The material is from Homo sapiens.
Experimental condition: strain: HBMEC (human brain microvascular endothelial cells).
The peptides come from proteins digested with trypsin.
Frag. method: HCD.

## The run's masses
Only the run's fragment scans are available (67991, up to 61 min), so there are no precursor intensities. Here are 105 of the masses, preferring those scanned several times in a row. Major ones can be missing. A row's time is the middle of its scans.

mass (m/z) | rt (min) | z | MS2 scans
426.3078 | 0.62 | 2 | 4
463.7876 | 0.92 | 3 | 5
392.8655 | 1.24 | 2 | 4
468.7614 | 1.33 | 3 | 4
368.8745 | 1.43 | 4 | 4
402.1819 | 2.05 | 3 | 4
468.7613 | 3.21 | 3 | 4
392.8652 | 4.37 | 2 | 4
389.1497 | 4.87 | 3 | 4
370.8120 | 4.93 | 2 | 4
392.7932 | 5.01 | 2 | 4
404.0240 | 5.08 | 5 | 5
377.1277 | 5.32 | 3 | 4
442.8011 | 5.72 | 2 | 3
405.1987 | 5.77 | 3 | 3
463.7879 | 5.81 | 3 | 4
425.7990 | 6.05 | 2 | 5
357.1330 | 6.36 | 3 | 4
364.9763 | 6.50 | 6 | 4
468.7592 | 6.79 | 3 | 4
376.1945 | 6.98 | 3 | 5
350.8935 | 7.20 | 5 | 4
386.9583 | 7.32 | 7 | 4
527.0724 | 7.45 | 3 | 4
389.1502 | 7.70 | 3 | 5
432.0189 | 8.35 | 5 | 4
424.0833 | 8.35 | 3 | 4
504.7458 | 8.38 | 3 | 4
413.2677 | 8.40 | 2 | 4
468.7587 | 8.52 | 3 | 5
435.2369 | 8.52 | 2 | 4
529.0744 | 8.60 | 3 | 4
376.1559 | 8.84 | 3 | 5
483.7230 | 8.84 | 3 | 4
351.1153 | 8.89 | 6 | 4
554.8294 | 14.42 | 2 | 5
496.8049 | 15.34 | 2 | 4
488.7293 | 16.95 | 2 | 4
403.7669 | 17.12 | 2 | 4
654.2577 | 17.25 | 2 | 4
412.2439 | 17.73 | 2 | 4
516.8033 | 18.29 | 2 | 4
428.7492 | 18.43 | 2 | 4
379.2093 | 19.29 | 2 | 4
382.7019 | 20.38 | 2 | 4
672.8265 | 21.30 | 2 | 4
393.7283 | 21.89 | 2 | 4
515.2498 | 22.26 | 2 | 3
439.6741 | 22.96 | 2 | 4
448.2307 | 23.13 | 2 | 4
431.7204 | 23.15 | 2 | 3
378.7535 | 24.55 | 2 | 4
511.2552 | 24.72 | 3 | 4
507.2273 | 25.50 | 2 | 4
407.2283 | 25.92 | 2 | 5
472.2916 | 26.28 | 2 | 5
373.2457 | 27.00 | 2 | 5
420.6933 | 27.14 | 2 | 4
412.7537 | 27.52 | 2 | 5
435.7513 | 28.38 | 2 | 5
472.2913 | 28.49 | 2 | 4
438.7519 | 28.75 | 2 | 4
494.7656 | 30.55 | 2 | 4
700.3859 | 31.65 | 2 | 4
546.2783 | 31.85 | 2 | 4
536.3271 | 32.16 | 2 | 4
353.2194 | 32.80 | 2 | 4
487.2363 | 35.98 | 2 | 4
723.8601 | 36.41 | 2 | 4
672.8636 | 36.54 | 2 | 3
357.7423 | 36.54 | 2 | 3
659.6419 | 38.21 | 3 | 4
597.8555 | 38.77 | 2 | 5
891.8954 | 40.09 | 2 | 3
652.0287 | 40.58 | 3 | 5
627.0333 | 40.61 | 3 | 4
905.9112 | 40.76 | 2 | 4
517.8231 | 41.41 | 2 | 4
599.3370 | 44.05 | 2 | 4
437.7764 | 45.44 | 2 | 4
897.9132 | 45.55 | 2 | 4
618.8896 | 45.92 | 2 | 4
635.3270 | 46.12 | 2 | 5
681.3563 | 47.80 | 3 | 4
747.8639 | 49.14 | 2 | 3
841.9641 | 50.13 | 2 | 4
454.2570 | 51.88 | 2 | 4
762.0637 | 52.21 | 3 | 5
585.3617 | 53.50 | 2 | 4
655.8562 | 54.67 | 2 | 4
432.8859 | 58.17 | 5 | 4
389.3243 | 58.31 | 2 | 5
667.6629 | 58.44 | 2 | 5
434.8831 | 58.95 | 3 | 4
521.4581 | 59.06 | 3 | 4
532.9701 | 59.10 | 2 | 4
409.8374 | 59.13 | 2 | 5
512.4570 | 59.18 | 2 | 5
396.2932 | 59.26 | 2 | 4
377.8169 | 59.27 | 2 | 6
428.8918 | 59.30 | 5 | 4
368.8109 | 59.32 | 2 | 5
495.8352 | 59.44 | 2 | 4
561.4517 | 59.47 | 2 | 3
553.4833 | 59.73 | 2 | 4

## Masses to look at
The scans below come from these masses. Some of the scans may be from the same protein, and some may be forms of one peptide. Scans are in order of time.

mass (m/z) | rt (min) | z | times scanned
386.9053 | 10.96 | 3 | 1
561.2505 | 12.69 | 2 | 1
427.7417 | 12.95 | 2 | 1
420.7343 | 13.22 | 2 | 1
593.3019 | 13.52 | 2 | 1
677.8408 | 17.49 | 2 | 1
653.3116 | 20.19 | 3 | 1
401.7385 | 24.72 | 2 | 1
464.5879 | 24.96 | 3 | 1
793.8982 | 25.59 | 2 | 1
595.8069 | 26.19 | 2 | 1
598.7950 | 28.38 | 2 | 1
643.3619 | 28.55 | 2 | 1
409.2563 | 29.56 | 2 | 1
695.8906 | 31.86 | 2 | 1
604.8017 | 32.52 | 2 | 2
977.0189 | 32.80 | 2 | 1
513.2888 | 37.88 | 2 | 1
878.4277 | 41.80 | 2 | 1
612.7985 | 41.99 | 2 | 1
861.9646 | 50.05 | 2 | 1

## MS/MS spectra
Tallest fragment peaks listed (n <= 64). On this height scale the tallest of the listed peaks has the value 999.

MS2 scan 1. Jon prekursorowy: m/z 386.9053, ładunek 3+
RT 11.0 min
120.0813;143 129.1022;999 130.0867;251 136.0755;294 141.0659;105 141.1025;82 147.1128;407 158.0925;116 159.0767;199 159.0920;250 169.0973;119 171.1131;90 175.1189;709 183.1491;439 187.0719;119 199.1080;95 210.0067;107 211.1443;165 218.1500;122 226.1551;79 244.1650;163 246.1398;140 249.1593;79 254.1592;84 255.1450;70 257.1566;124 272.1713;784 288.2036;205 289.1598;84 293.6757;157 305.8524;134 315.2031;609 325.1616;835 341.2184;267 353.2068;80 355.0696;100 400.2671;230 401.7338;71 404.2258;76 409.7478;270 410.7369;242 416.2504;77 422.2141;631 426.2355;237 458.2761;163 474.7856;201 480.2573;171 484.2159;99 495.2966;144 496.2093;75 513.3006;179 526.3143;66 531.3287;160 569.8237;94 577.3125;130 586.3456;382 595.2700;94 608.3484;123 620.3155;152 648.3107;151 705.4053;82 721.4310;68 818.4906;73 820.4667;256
Fragment matches: {"129.1022": "y1-H2O+", "130.0867": "y1-NH3+", "147.1128": "y1+", "171.1131": "y3++", "183.1491": "a2+", "211.1443": "b2+", "226.1551": "y2-H2O+", "244.1650": "y2+", "341.2184": "y3+", "353.2068": "y6-H2O++", "401.7338": "y7-H2O++", "409.7478": "b7++", "410.7369": "y7++", "458.2761": "b8++", "474.7856": "y8++", "480.2573": "internal-PRPE", "531.3287": "y9++", "577.3125": "internal-PRPEP", "705.4053": "y6-H2O+", "818.4906": "b7+", "820.4667": "y7+"}
Proposed sequence: PLKPRPEPPK - 0.99
From: Zinc finger C2HC domain-containing protein 1A (ZC2HC1A, Q96GY0)

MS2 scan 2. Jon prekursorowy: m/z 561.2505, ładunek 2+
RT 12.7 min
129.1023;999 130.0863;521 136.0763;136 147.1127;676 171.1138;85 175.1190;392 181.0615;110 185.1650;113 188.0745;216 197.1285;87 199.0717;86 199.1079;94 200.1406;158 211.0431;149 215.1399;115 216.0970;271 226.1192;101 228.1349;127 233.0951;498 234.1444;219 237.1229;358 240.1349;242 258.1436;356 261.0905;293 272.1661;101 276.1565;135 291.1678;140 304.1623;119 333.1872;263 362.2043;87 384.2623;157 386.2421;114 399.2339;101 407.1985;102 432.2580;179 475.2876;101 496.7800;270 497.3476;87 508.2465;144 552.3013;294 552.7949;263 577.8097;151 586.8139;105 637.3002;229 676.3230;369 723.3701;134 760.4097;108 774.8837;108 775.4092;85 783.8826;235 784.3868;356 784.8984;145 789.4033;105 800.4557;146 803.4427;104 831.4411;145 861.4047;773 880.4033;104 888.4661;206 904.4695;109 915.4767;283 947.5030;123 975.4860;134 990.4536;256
Fragment matches: {"175.1190": "y1+", "233.0951": "a2+", "240.1349": "internal-VSA-H2O", "258.1436": "internal-VSA", "261.0905": "b2+", "333.1872": "y3+", "432.2580": "y4+", "676.3230": "y6+", "861.4047": "y8+", "990.4536": "y9+"}
Proposed sequence: MEGQDEVSAR - 0.99
From: Limb region 1 protein homolog (LMBR1, Q8WVP7)

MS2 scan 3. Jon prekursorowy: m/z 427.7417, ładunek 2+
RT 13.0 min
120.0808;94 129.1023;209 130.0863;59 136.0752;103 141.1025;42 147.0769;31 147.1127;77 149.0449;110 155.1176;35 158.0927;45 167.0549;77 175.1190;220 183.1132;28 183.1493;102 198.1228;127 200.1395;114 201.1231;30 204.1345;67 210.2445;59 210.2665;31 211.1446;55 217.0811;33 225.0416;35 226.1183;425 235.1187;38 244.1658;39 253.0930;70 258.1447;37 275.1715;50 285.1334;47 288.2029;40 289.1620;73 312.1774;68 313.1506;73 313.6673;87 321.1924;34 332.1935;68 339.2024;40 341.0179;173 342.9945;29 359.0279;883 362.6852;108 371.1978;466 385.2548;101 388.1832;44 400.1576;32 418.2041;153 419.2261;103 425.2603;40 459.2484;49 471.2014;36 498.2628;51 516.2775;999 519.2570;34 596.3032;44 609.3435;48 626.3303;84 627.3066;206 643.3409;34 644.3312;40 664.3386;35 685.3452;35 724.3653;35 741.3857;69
Fragment matches: {"129.1023": "y1-H2O+", "130.0863": "y1-NH3+", "147.1127": "y1+", "183.1493": "a2+", "198.1228": "internal-PQ-CO", "204.1345": "y2+", "211.1446": "b2+", "226.1183": "internal-PQ", "258.1447": "y3-NH3+", "275.1715": "y3+", "313.1506": "internal-QPS", "313.6673": "y7-H2O++", "321.1924": "b3-H2O+", "332.1935": "y4+", "339.2024": "b3+", "362.6852": "y8-NH3++", "371.1978": "y8++", "419.2261": "y5+", "498.2628": "y6-H2O+", "516.2775": "y6+", "626.3303": "y7-H2O+", "627.3066": "y7-NH3+", "644.3312": "y7+", "724.3653": "y8-NH3+", "741.3857": "y8+"}
Proposed sequence: LPQPSGAGK - 0.99
From: Zinc finger C2HC domain-containing protein 1A (ZC2HC1A, Q96GY0)

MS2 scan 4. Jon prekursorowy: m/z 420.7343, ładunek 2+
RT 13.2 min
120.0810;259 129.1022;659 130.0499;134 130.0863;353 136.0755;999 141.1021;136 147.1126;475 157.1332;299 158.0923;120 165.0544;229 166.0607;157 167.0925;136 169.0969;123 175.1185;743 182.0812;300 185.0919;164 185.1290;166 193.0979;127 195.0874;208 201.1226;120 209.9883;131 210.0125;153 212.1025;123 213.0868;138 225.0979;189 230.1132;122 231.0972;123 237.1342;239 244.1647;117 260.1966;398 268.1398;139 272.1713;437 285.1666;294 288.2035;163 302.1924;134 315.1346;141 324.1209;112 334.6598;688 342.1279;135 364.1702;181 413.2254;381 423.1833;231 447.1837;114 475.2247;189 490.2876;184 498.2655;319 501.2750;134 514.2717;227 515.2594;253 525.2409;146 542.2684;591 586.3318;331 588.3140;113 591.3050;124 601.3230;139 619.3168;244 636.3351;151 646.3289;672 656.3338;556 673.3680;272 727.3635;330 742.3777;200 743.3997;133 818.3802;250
Fragment matches: {"157.1332": "a2+", "158.0923": "y1-NH3+", "175.1185": "y1+", "185.1290": "b2+", "244.1647": "a3+", "272.1713": "y2+", "498.2655": "y4+", "656.3338": "y6+"}
Proposed sequence: IASAPEPR - 0.99
From: Coiled-coil and C2 domain-containing protein 1A (CC2D1A, Q6P1N0)

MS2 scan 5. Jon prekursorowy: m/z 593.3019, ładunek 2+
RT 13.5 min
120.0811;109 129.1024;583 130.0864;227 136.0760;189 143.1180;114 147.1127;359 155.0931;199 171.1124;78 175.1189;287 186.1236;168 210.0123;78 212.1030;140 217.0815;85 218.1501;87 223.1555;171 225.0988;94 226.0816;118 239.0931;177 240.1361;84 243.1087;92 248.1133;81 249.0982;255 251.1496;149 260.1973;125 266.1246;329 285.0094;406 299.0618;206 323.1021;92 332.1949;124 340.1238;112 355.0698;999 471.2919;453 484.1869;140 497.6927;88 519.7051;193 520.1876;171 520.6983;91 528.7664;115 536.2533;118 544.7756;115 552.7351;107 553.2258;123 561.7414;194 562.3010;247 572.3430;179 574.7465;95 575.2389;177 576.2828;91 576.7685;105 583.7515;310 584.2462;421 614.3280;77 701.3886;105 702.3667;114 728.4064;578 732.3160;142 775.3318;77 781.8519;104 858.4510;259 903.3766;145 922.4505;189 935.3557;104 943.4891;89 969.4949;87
Fragment matches: {"129.1024": "y1-H2O+", "130.0864": "y1-NH3+", "147.1127": "y1+", "225.0988": "b2-H2O+", "226.0816": "b2-NH3+", "243.1087": "b2+", "260.1973": "y2+", "340.1238": "b3-NH3+", "471.2919": "y4+", "572.3430": "y5+", "701.3886": "y6+", "943.4891": "y8+"}
Proposed sequence: QNNQETPNLK - 0.90
From: Polypeptide N-acetylgalactosaminyltransferase 14 (GALNT14, Q96FL9)

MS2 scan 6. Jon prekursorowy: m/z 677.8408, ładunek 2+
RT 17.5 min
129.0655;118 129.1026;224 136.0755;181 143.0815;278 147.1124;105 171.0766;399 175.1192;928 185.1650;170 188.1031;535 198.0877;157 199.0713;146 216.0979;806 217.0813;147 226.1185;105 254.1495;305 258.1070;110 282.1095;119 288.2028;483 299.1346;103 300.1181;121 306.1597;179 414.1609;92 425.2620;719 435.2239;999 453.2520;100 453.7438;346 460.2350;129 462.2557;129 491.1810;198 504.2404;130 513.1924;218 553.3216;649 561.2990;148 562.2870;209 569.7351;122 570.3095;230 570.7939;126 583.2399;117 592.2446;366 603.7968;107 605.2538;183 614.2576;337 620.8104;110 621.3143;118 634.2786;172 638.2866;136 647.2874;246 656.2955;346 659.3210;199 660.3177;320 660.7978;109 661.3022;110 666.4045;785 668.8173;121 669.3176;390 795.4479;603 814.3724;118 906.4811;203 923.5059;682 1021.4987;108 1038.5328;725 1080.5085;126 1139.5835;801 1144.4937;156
Fragment matches: {"175.1192": "y1+", "188.1031": "a2+", "198.0877": "b2-H2O+", "199.0713": "b2-NH3+", "216.0979": "b2+", "217.0813": "internal-TD", "258.1070": "internal-QE", "288.2028": "y2+", "299.1346": "b3-H2O+", "300.1181": "b3-NH3+", "414.1609": "b4-H2O+", "425.2620": "y3+", "453.2520": "y7-H2O++", "453.7438": "y7-NH3++", "462.2557": "y7++", "553.3216": "y4+", "666.4045": "y5+", "795.4479": "y6+", "906.4811": "y7-NH3+", "923.5059": "y7+", "1021.4987": "y8-NH3+", "1038.5328": "y8+", "1139.5835": "y9+"}
Proposed sequence: NTTDQELQHIR - 0.99
From: Eukaryotic translation initiation factor 6 (EIF6, P56537)

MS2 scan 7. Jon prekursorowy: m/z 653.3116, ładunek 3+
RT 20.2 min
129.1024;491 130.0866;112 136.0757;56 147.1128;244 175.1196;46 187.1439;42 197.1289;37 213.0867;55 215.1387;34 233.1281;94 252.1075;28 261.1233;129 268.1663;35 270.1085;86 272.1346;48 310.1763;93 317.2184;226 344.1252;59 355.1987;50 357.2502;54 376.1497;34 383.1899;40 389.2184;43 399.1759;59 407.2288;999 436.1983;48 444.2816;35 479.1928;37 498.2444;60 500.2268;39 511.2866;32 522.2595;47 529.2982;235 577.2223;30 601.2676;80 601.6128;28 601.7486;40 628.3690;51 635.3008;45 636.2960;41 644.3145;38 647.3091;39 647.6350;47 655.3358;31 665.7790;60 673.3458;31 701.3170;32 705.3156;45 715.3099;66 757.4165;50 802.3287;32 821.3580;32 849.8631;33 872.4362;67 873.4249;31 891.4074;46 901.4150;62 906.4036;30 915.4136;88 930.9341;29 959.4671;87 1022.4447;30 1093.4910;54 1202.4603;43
Fragment matches: {"129.1024": "y1-H2O+", "130.0866": "y1-NH3+", "136.0757": "imm Y", "147.1128": "y1+", "270.1085": "internal-PDG", "317.2184": "y3+", "383.1899": "internal-PDGL", "511.2866": "y5-H2O+", "529.2982": "y5+", "647.3091": "prec-H2O+++", "647.6350": "prec-NH3+++", "715.3099": "b11++", "821.3580": "b13++", "849.8631": "b14++", "872.4362": "y8+", "906.4036": "b15++"}
Proposed sequence: EPEEKFYYIDDPDGLK - 0.75
From: Complement C3 (C3, Q2UVX4, Bos taurus), a common contaminant, if the peptide is right

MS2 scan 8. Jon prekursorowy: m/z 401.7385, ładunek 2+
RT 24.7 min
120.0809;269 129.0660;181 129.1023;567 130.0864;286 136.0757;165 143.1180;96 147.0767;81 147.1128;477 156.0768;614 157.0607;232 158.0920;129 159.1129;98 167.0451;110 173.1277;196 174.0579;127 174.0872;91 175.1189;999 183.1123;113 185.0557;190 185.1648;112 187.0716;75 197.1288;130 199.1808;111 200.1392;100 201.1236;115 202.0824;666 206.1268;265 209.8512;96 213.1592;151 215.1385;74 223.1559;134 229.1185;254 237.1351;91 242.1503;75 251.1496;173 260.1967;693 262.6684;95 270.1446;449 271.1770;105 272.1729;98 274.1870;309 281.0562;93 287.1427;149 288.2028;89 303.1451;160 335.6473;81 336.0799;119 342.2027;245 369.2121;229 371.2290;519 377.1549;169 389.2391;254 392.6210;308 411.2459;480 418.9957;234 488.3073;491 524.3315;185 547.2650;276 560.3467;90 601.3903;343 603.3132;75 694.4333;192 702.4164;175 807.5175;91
Fragment matches: {"129.1023": "y1-H2O+", "130.0864": "y1-NH3+", "147.1128": "y1+", "174.0872": "a2+", "185.0557": "b2-NH3+", "202.0824": "b2+", "260.1967": "y2+", "342.2027": "internal-IVE", "371.2290": "y3-H2O+", "389.2391": "y3+", "488.3073": "y4+", "601.3903": "y5+"}
Proposed sequence: SNIVELK - 0.99
From: Uveal autoantigen with coiled-coil domains and ankyrin repeats (UACA, Q9BZF9)

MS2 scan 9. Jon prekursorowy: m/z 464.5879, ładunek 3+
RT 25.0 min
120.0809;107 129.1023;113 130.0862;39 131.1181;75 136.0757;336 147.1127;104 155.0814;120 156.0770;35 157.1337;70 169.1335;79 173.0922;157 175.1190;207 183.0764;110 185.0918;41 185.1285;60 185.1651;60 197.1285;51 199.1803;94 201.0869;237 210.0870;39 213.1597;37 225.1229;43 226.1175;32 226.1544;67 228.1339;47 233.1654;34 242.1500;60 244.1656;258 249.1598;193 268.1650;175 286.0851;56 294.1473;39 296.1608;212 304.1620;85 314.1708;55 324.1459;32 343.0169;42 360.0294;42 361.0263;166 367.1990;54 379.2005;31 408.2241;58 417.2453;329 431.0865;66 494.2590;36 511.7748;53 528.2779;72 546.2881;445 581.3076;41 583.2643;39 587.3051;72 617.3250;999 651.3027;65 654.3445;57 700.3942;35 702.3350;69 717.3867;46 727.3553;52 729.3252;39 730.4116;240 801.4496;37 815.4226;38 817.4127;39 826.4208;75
Fragment matches: {"129.1023": "y1-H2O+", "130.0862": "y1-NH3+", "147.1127": "y1+", "225.1229": "b2-NH3+", "226.1544": "y2-H2O+", "242.1500": "b2+", "244.1656": "y2+", "296.1608": "b3-NH3+", "511.7748": "y9++", "727.3553": "y6+", "826.4208": "y7+"}
Proposed sequence: LQAGPVVNTHMPK - 0.90
From: Splicing factor 3B subunit 4 (SF3B4, Q15427)

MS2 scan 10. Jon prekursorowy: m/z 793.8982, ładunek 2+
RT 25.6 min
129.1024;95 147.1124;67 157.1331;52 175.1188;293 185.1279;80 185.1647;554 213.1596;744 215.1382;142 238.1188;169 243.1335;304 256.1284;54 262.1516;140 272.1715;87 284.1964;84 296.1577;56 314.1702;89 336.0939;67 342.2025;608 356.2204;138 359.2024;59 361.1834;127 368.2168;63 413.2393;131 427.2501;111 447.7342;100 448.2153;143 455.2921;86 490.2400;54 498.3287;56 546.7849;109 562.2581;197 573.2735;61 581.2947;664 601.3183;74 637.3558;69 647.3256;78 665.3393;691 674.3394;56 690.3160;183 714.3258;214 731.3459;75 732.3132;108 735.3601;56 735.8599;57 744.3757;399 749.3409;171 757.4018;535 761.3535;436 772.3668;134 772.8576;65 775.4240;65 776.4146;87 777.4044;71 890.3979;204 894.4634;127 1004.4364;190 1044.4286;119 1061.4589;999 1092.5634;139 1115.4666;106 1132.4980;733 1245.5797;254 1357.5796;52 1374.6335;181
Fragment matches: {"157.1331": "internal-LA-CO", "175.1188": "y1+", "185.1279": "internal-LA", "185.1647": "a2+", "213.1596": "b2+", "215.1382": "internal-LE-CO", "243.1335": "internal-LE", "314.1702": "internal-ELA", "342.2025": "b3+", "356.2204": "internal-LEL", "361.1834": "y3+", "448.2153": "y4+", "562.2581": "y5+", "690.3160": "y6+", "735.3601": "y14-H2O++", "735.8599": "y14-H2O++ isotope", "761.3535": "y7+", "890.3979": "y8+", "1004.4364": "y9+", "1044.4286": "y10-NH3+", "1061.4589": "y10+", "1115.4666": "y11-NH3+", "1132.4980": "y11+", "1245.5797": "y12+", "1374.6335": "y13+"}
Proposed sequence: VLELAGNEAQNSGER - 0.99
From: Histone H2A-Bbd type 2/3 (H2AB2, P0C5Z0)

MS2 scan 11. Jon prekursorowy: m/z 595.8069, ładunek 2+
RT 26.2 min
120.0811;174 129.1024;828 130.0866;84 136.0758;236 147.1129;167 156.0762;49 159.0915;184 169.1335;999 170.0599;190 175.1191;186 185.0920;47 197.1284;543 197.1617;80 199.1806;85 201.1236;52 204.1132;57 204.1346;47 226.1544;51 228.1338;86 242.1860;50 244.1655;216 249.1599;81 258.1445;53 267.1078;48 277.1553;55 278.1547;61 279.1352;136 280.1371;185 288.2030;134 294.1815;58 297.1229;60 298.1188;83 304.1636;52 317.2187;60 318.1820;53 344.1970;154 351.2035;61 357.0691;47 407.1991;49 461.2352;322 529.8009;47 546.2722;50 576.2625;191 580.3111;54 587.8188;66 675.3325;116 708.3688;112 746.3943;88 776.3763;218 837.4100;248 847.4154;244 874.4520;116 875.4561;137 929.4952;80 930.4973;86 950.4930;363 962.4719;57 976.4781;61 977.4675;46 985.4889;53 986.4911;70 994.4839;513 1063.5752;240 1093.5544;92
Fragment matches: {"120.0811": "imm F", "129.1024": "y1-H2O+", "130.0866": "y1-NH3+", "147.1129": "y1+", "169.1335": "a2+", "197.1284": "b2+", "201.1236": "internal-TV", "258.1445": "y2-H2O+", "318.1820": "internal-VFA", "344.1970": "b3+", "461.2352": "y4+", "576.2625": "y5+", "675.3325": "y6+", "776.3763": "y7+", "847.4154": "y8+", "976.4781": "y9-H2O+", "994.4839": "y9+", "1093.5544": "y10+"}
Proposed sequence: PVFATVDGQEK - 0.99
From: Mitochondrial-processing peptidase subunit alpha (PMPCA, Q10713)

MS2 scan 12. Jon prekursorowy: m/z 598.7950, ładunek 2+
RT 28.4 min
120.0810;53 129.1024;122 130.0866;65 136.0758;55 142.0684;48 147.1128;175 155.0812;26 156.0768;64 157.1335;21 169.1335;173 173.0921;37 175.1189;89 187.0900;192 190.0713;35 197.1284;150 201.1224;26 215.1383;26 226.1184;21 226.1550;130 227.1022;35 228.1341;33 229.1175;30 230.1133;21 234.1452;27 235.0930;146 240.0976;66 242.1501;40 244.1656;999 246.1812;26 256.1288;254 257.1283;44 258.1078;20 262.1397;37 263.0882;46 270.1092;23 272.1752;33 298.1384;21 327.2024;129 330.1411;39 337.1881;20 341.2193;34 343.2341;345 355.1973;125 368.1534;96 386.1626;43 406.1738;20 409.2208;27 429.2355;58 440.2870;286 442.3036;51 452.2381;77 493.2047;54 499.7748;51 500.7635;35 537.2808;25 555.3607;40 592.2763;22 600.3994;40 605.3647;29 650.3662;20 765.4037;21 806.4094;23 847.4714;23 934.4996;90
Fragment matches: {"129.1024": "y1-H2O+", "130.0866": "y1-NH3+", "136.0758": "imm Y", "147.1128": "y1+", "235.0930": "a2+", "246.1812": "y2+", "263.0882": "b2+", "330.1411": "internal-SNQ", "343.2341": "y3+", "406.1738": "internal-NQY", "442.3036": "y4+", "493.2047": "internal-SNQY", "605.3647": "y5+", "847.4714": "y7+", "934.4996": "y8+"}
Proposed sequence: MMSNQYVPVK - 0.99
From: Uveal autoantigen with coiled-coil domains and ankyrin repeats (UACA, Q9BZF9)

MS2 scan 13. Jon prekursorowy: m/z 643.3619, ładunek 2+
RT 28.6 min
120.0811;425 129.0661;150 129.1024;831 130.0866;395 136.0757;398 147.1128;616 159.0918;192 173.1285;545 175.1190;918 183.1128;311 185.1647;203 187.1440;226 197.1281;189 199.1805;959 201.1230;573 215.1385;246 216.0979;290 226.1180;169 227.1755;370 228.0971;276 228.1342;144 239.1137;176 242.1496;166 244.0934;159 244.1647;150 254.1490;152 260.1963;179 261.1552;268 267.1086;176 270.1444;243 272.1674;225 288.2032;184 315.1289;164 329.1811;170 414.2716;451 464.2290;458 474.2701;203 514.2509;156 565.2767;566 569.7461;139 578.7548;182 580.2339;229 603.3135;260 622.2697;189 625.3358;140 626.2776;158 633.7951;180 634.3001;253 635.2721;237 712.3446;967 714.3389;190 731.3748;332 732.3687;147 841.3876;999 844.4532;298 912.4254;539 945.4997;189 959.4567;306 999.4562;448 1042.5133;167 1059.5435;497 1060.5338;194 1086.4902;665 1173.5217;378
Fragment matches: {"129.1024": "y1-H2O+", "130.0866": "y1-NH3+", "147.1128": "y1+", "199.1805": "a2+", "227.1755": "b2+", "261.1552": "y2+", "329.1811": "internal-LNT", "474.2701": "y4+", "603.3135": "y5+", "714.3389": "y6-NH3+", "731.3748": "y6+", "844.4532": "y7+", "945.4997": "y8+", "1042.5133": "y9-NH3+", "1059.5435": "y9+"}
Proposed sequence: LLNTLQENVNK - 0.99
From: Exportin-5 (XPO5, Q9HAV4)

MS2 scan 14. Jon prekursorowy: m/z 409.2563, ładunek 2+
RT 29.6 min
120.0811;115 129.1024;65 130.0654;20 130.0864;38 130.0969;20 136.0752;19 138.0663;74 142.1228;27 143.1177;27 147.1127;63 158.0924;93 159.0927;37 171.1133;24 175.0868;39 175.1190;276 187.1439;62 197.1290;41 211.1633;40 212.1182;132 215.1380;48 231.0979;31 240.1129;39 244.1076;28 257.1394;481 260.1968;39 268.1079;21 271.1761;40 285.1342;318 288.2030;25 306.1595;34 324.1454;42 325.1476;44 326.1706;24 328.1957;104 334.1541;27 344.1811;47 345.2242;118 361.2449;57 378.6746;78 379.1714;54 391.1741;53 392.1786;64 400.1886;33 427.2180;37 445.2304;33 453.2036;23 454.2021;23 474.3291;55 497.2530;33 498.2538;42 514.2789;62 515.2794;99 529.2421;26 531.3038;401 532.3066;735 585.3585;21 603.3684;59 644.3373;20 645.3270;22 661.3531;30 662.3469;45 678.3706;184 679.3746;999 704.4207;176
Fragment matches: {"129.1024": "y1-H2O+", "130.0864": "y1-NH3+", "147.1127": "y1+", "187.1439": "a2+", "197.1290": "b2-H2O+", "215.1380": "b2+", "260.1968": "y2+", "326.1706": "b3-H2O+", "344.1811": "b3+", "361.2449": "y3+", "474.3291": "y4+", "585.3585": "y5-H2O+", "603.3684": "y5+", "704.4207": "y6+"}
Proposed sequence: ITELTLK - 0.90
From: Uveal autoantigen with coiled-coil domains and ankyrin repeats (UACA, Q9BZF9)

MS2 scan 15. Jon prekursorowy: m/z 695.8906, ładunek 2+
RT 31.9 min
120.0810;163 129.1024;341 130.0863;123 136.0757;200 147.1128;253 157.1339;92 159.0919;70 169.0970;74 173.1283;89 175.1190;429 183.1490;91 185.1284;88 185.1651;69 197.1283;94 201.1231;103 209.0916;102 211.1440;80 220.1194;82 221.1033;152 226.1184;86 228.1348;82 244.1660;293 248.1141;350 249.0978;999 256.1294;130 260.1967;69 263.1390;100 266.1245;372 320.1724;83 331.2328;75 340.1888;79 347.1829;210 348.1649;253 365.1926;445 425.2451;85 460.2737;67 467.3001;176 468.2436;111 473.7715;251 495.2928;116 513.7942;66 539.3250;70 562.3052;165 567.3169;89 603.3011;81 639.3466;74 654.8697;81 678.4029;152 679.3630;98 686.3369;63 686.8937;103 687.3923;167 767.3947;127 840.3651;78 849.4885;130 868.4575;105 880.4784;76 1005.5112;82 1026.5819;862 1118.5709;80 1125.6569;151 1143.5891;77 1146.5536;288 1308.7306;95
Fragment matches: {"129.1024": "y1-H2O+", "130.0863": "y1-NH3+", "147.1128": "y1+", "157.1339": "internal-AL-CO", "183.1490": "internal-PL-CO", "185.1284": "internal-AL", "197.1283": "internal-VP", "211.1440": "internal-PL", "228.1348": "internal-QV", "248.1141": "b2-H2O+", "249.0978": "b2-NH3+", "260.1967": "y2+", "266.1245": "b2+", "331.2328": "y3+", "340.1888": "internal-PLE", "347.1829": "b3-H2O+", "348.1649": "b3-NH3+", "365.1926": "b3+", "460.2737": "y4+", "468.2436": "internal-PLEQ", "513.7942": "y9++", "567.3169": "internal-PLEQV", "1026.5819": "y9+", "1125.6569": "y10+"}
Proposed sequence: QHVPLEQVEALK - 0.99
From: Uveal autoantigen with coiled-coil domains and ankyrin repeats (UACA, Q9BZF9)

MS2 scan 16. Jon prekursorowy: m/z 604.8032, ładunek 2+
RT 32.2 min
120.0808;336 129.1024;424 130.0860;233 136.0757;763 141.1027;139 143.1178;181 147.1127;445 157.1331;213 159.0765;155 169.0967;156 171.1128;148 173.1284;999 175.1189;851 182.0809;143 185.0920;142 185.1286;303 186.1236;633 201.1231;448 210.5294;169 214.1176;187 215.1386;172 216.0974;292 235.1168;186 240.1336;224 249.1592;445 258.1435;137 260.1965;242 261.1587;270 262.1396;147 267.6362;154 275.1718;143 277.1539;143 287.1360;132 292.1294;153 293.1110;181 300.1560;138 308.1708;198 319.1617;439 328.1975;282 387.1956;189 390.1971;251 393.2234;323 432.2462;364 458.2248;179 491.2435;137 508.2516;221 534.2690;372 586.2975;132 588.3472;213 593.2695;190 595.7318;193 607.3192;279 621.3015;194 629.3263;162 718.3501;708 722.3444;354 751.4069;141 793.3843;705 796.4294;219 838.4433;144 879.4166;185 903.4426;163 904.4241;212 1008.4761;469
Fragment matches: {"120.0808": "imm F", "173.1284": "a2+", "175.1189": "y1+", "201.1231": "b2+", "287.1360": "internal-SQA", "393.2234": "y3+", "508.2516": "y4+", "607.3192": "y5+", "722.3444": "y6+", "793.3843": "y7+", "1008.4761": "y9+"}
Proposed sequence: SLSQADVDAFR - 0.99
From: Isoform 3 of Cysteine--tRNA ligase, cytoplasmic (CARS1, P49589-3)

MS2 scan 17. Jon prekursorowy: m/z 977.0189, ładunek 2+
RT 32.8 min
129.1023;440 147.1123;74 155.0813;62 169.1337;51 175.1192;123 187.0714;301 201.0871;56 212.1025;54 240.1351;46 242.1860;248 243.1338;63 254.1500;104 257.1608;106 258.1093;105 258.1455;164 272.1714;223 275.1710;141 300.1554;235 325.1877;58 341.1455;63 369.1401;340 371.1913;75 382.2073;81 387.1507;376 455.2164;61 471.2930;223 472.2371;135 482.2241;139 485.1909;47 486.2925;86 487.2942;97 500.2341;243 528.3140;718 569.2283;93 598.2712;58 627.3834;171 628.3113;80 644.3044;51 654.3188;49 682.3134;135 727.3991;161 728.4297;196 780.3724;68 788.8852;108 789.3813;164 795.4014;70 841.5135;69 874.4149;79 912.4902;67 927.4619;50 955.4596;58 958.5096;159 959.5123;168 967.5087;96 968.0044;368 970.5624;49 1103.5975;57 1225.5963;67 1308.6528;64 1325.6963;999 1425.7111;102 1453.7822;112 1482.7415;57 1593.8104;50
Fragment matches: {"129.1023": "y1-H2O+", "147.1123": "y1+", "155.0813": "internal-GP", "187.0714": "internal-GE", "201.0871": "b2+", "242.1860": "internal-LK", "243.1338": "internal-EL", "254.1500": "internal-VGP", "257.1608": "y2-H2O+", "258.1093": "b3+", "258.1455": "y2-NH3+", "275.1710": "y2+", "300.1554": "internal-GEL", "325.1877": "internal-PVQ", "369.1401": "b4-H2O+", "371.1913": "internal-AGEL", "382.2073": "internal-GPVQ", "387.1507": "b4+", "471.2930": "y4+", "472.2371": "a5+", "482.2241": "b5-H2O+", "485.1909": "internal-PEEE", "500.2341": "b5+", "528.3140": "y5+", "598.2712": "internal-PEEEI", "627.3834": "y6+", "727.3991": "y13++", "728.4297": "y7+", "841.5135": "y8+", "912.4902": "y17++", "968.0044": "prec-H2O++", "970.5624": "y9+", "1225.5963": "b11+", "1325.6963": "y12+", "1425.7111": "b13+", "1453.7822": "y13+", "1482.7415": "b14+"}
Proposed sequence: EAGELKPEEEITVGPVQK - 0.99
From: Coatomer subunit beta (COPB1, P53618)

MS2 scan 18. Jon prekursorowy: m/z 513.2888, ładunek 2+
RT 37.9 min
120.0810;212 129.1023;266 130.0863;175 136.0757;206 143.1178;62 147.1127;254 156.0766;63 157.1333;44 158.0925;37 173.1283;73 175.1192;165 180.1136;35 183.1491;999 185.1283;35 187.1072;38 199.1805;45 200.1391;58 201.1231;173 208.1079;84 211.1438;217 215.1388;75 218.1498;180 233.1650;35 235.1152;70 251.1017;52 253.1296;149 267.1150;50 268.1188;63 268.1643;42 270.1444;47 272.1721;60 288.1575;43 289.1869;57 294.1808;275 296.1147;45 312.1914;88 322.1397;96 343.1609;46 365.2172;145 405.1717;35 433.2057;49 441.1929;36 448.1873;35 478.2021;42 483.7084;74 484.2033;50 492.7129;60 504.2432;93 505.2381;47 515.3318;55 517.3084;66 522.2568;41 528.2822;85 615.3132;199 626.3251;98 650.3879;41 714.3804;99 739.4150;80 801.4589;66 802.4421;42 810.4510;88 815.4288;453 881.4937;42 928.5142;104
Fragment matches: {"120.0810": "imm F", "129.1023": "y1-H2O+", "130.0863": "y1-NH3+", "136.0757": "imm Y", "147.1127": "y1+", "173.1283": "internal-TV-CO", "183.1491": "a2+", "187.1072": "internal-VS", "201.1231": "internal-TV", "211.1438": "b2+", "215.1388": "internal-IT", "251.1017": "internal-SY", "270.1444": "internal-TVS-H2O", "288.1575": "internal-TVS", "294.1808": "y2+", "312.1914": "b3+", "322.1397": "internal-SYA", "365.2172": "y3+", "528.2822": "y4+", "615.3132": "y5+", "714.3804": "y6+", "815.4288": "y7+", "928.5142": "y8+"}
Proposed sequence: PITVSYAFK - 0.99
From: Splicing factor 3B subunit 4 (SF3B4, Q15427)

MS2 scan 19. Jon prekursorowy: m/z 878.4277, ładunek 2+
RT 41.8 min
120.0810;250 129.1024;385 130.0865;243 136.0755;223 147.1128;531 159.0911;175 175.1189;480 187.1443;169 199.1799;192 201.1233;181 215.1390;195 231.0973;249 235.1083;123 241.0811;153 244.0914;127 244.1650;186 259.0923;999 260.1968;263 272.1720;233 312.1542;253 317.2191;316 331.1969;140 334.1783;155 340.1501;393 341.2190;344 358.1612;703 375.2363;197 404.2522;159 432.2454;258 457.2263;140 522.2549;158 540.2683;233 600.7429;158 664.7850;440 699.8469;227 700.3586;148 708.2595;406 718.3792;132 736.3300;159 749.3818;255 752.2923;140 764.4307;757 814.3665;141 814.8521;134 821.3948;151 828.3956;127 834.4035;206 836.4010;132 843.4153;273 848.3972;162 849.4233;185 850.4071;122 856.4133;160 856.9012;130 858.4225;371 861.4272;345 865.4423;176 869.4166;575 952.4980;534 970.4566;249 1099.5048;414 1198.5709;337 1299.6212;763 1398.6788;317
Fragment matches: {"129.1024": "y1-H2O+", "130.0865": "y1-NH3+", "147.1128": "y1+", "159.0911": "imm W", "201.1233": "internal-VT", "231.0973": "a2+", "241.0811": "b2-H2O+", "259.0923": "b2+", "260.1968": "y2+", "340.1501": "b3-H2O+", "358.1612": "b3+", "404.2522": "y4+", "457.2263": "b4+", "540.2683": "b5-H2O+", "699.8469": "y12++", "749.3818": "y13++", "869.4166": "y7+", "970.4566": "y8+", "1099.5048": "y9+", "1198.5709": "y10+", "1299.6212": "y11+", "1398.6788": "y12+"}
Proposed sequence: EEVVTVETWQEGSLK and a sodium ion in place of a proton (+21.982 Da), position not fixed by the fragments - 0.90
From: Glutathione S-transferase P (GSTP1, P09211)

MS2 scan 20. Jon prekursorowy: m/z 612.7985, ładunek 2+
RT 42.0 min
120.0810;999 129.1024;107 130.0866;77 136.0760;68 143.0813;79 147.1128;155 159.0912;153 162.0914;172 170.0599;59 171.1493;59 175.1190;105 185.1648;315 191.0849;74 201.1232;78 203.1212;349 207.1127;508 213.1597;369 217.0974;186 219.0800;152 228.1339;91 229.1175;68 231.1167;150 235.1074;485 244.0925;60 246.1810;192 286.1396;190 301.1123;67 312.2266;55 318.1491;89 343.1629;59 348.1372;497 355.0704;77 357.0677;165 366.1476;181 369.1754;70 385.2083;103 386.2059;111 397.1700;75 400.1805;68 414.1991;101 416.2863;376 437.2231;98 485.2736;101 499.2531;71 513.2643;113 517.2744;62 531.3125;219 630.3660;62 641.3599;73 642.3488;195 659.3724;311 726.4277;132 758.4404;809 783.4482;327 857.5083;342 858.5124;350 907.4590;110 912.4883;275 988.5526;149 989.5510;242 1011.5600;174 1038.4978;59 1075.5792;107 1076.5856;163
Fragment matches: {"136.0760": "imm Y", "159.0912": "imm W", "175.1190": "y1+", "499.2531": "y4-H2O+", "517.2744": "y4+", "630.3660": "y5+", "907.4590": "y7+", "1038.4978": "y8+"}
Proposed sequence: WMNYLEVNR - 0.90
From: Long-chain-fatty-acid--CoA ligase 4 (ACSL4, O60488)
Likely also present: VLVEGPLNNLR, 2+, precursor 612.36. Ions: b2+ 213.1597, b3+ 312.2266, y6+ 726.4277, y7+ 783.4482, y8+ 912.4883, y9+ 1011.5600

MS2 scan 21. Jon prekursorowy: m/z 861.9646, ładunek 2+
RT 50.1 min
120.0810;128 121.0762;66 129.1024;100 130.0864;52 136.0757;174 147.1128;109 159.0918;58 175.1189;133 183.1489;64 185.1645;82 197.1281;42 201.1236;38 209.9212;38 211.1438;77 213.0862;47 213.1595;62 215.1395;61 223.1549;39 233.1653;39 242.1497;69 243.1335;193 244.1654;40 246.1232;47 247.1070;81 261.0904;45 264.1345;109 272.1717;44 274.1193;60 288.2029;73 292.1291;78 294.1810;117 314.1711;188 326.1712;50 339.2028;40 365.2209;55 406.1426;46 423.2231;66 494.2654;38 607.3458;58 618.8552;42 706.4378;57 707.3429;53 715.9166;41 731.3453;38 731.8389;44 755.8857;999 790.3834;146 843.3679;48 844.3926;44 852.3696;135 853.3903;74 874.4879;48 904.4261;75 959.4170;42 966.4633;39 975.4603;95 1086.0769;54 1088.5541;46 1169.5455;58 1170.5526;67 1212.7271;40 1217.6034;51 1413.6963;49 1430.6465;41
Fragment matches: {"120.0810": "imm F", "175.1189": "y1+", "185.1645": "a2+", "213.1595": "b2+", "294.1810": "internal-VPP", "314.1711": "internal-ELA", "326.1712": "internal-PVE", "423.2231": "internal-PPVE", "607.3458": "internal-PPVELA", "755.8857": "y13++", "790.3834": "y6+", "904.4261": "y7+", "975.4603": "y8+", "1088.5541": "y9+"}
Proposed sequence: LVPPVELANPENQFR - 0.99
From: Guanine nucleotide-binding protein G(s) subunit alpha isoforms short (GNAS, P63092)

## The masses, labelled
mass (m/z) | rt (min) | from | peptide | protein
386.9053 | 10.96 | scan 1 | PLKPRPEPPK | ZC2HC1A
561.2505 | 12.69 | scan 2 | MEGQDEVSAR | LMBR1
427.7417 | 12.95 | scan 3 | LPQPSGAGK | ZC2HC1A
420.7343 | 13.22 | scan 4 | IASAPEPR | CC2D1A
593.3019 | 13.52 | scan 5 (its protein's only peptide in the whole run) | QNNQETPNLK | GALNT14 (rests on one peptide)
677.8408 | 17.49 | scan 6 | NTTDQELQHIR | EIF6
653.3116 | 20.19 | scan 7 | EPEEKFYYIDDPDGLK (uncertain) | C3 of Bos taurus, a contaminant, if the peptide is right
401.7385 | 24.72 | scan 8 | SNIVELK | UACA
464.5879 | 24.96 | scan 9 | LQAGPVVNTHMPK | SF3B4
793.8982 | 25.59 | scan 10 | VLELAGNEAQNSGER | H2AB2
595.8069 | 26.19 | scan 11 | PVFATVDGQEK | PMPCA
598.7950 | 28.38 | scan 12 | MMSNQYVPVK | UACA
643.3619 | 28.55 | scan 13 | LLNTLQENVNK | XPO5
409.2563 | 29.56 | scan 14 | ITELTLK | UACA
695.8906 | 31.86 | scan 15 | QHVPLEQVEALK | UACA
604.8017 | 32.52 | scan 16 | SLSQADVDAFR | CARS1
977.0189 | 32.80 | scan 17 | EAGELKPEEEITVGPVQK | COPB1
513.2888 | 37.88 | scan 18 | PITVSYAFK | SF3B4
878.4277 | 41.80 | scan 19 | EEVVTVETWQEGSLK with a sodium ion in place of a proton (+21.982 Da); the site is not settled | GSTP1
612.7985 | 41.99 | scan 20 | WMNYLEVNR | ACSL4
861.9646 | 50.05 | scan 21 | LVPPVELANPENQFR | GNAS

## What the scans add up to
- Scans 1 and 3: 2 peptides of Zinc finger C2HC domain-containing protein 1A (ZC2HC1A, Q96GY0). These scans cover residues 66-75 and 190-198 of its 325 residues.
- Scans 8, 12, 14 and 15: 4 peptides of Uveal autoantigen with coiled-coil domains and ankyrin repeats (UACA, Q9BZF9). These scans cover residues 705-711, 818-824, 854-863 and 1110-1121 of its 1416 residues.
- Scans 9 and 18: 2 peptides of Splicing factor 3B subunit 4 (SF3B4, Q15427). These scans cover residues 34-46 and 171-179 of its 424 residues.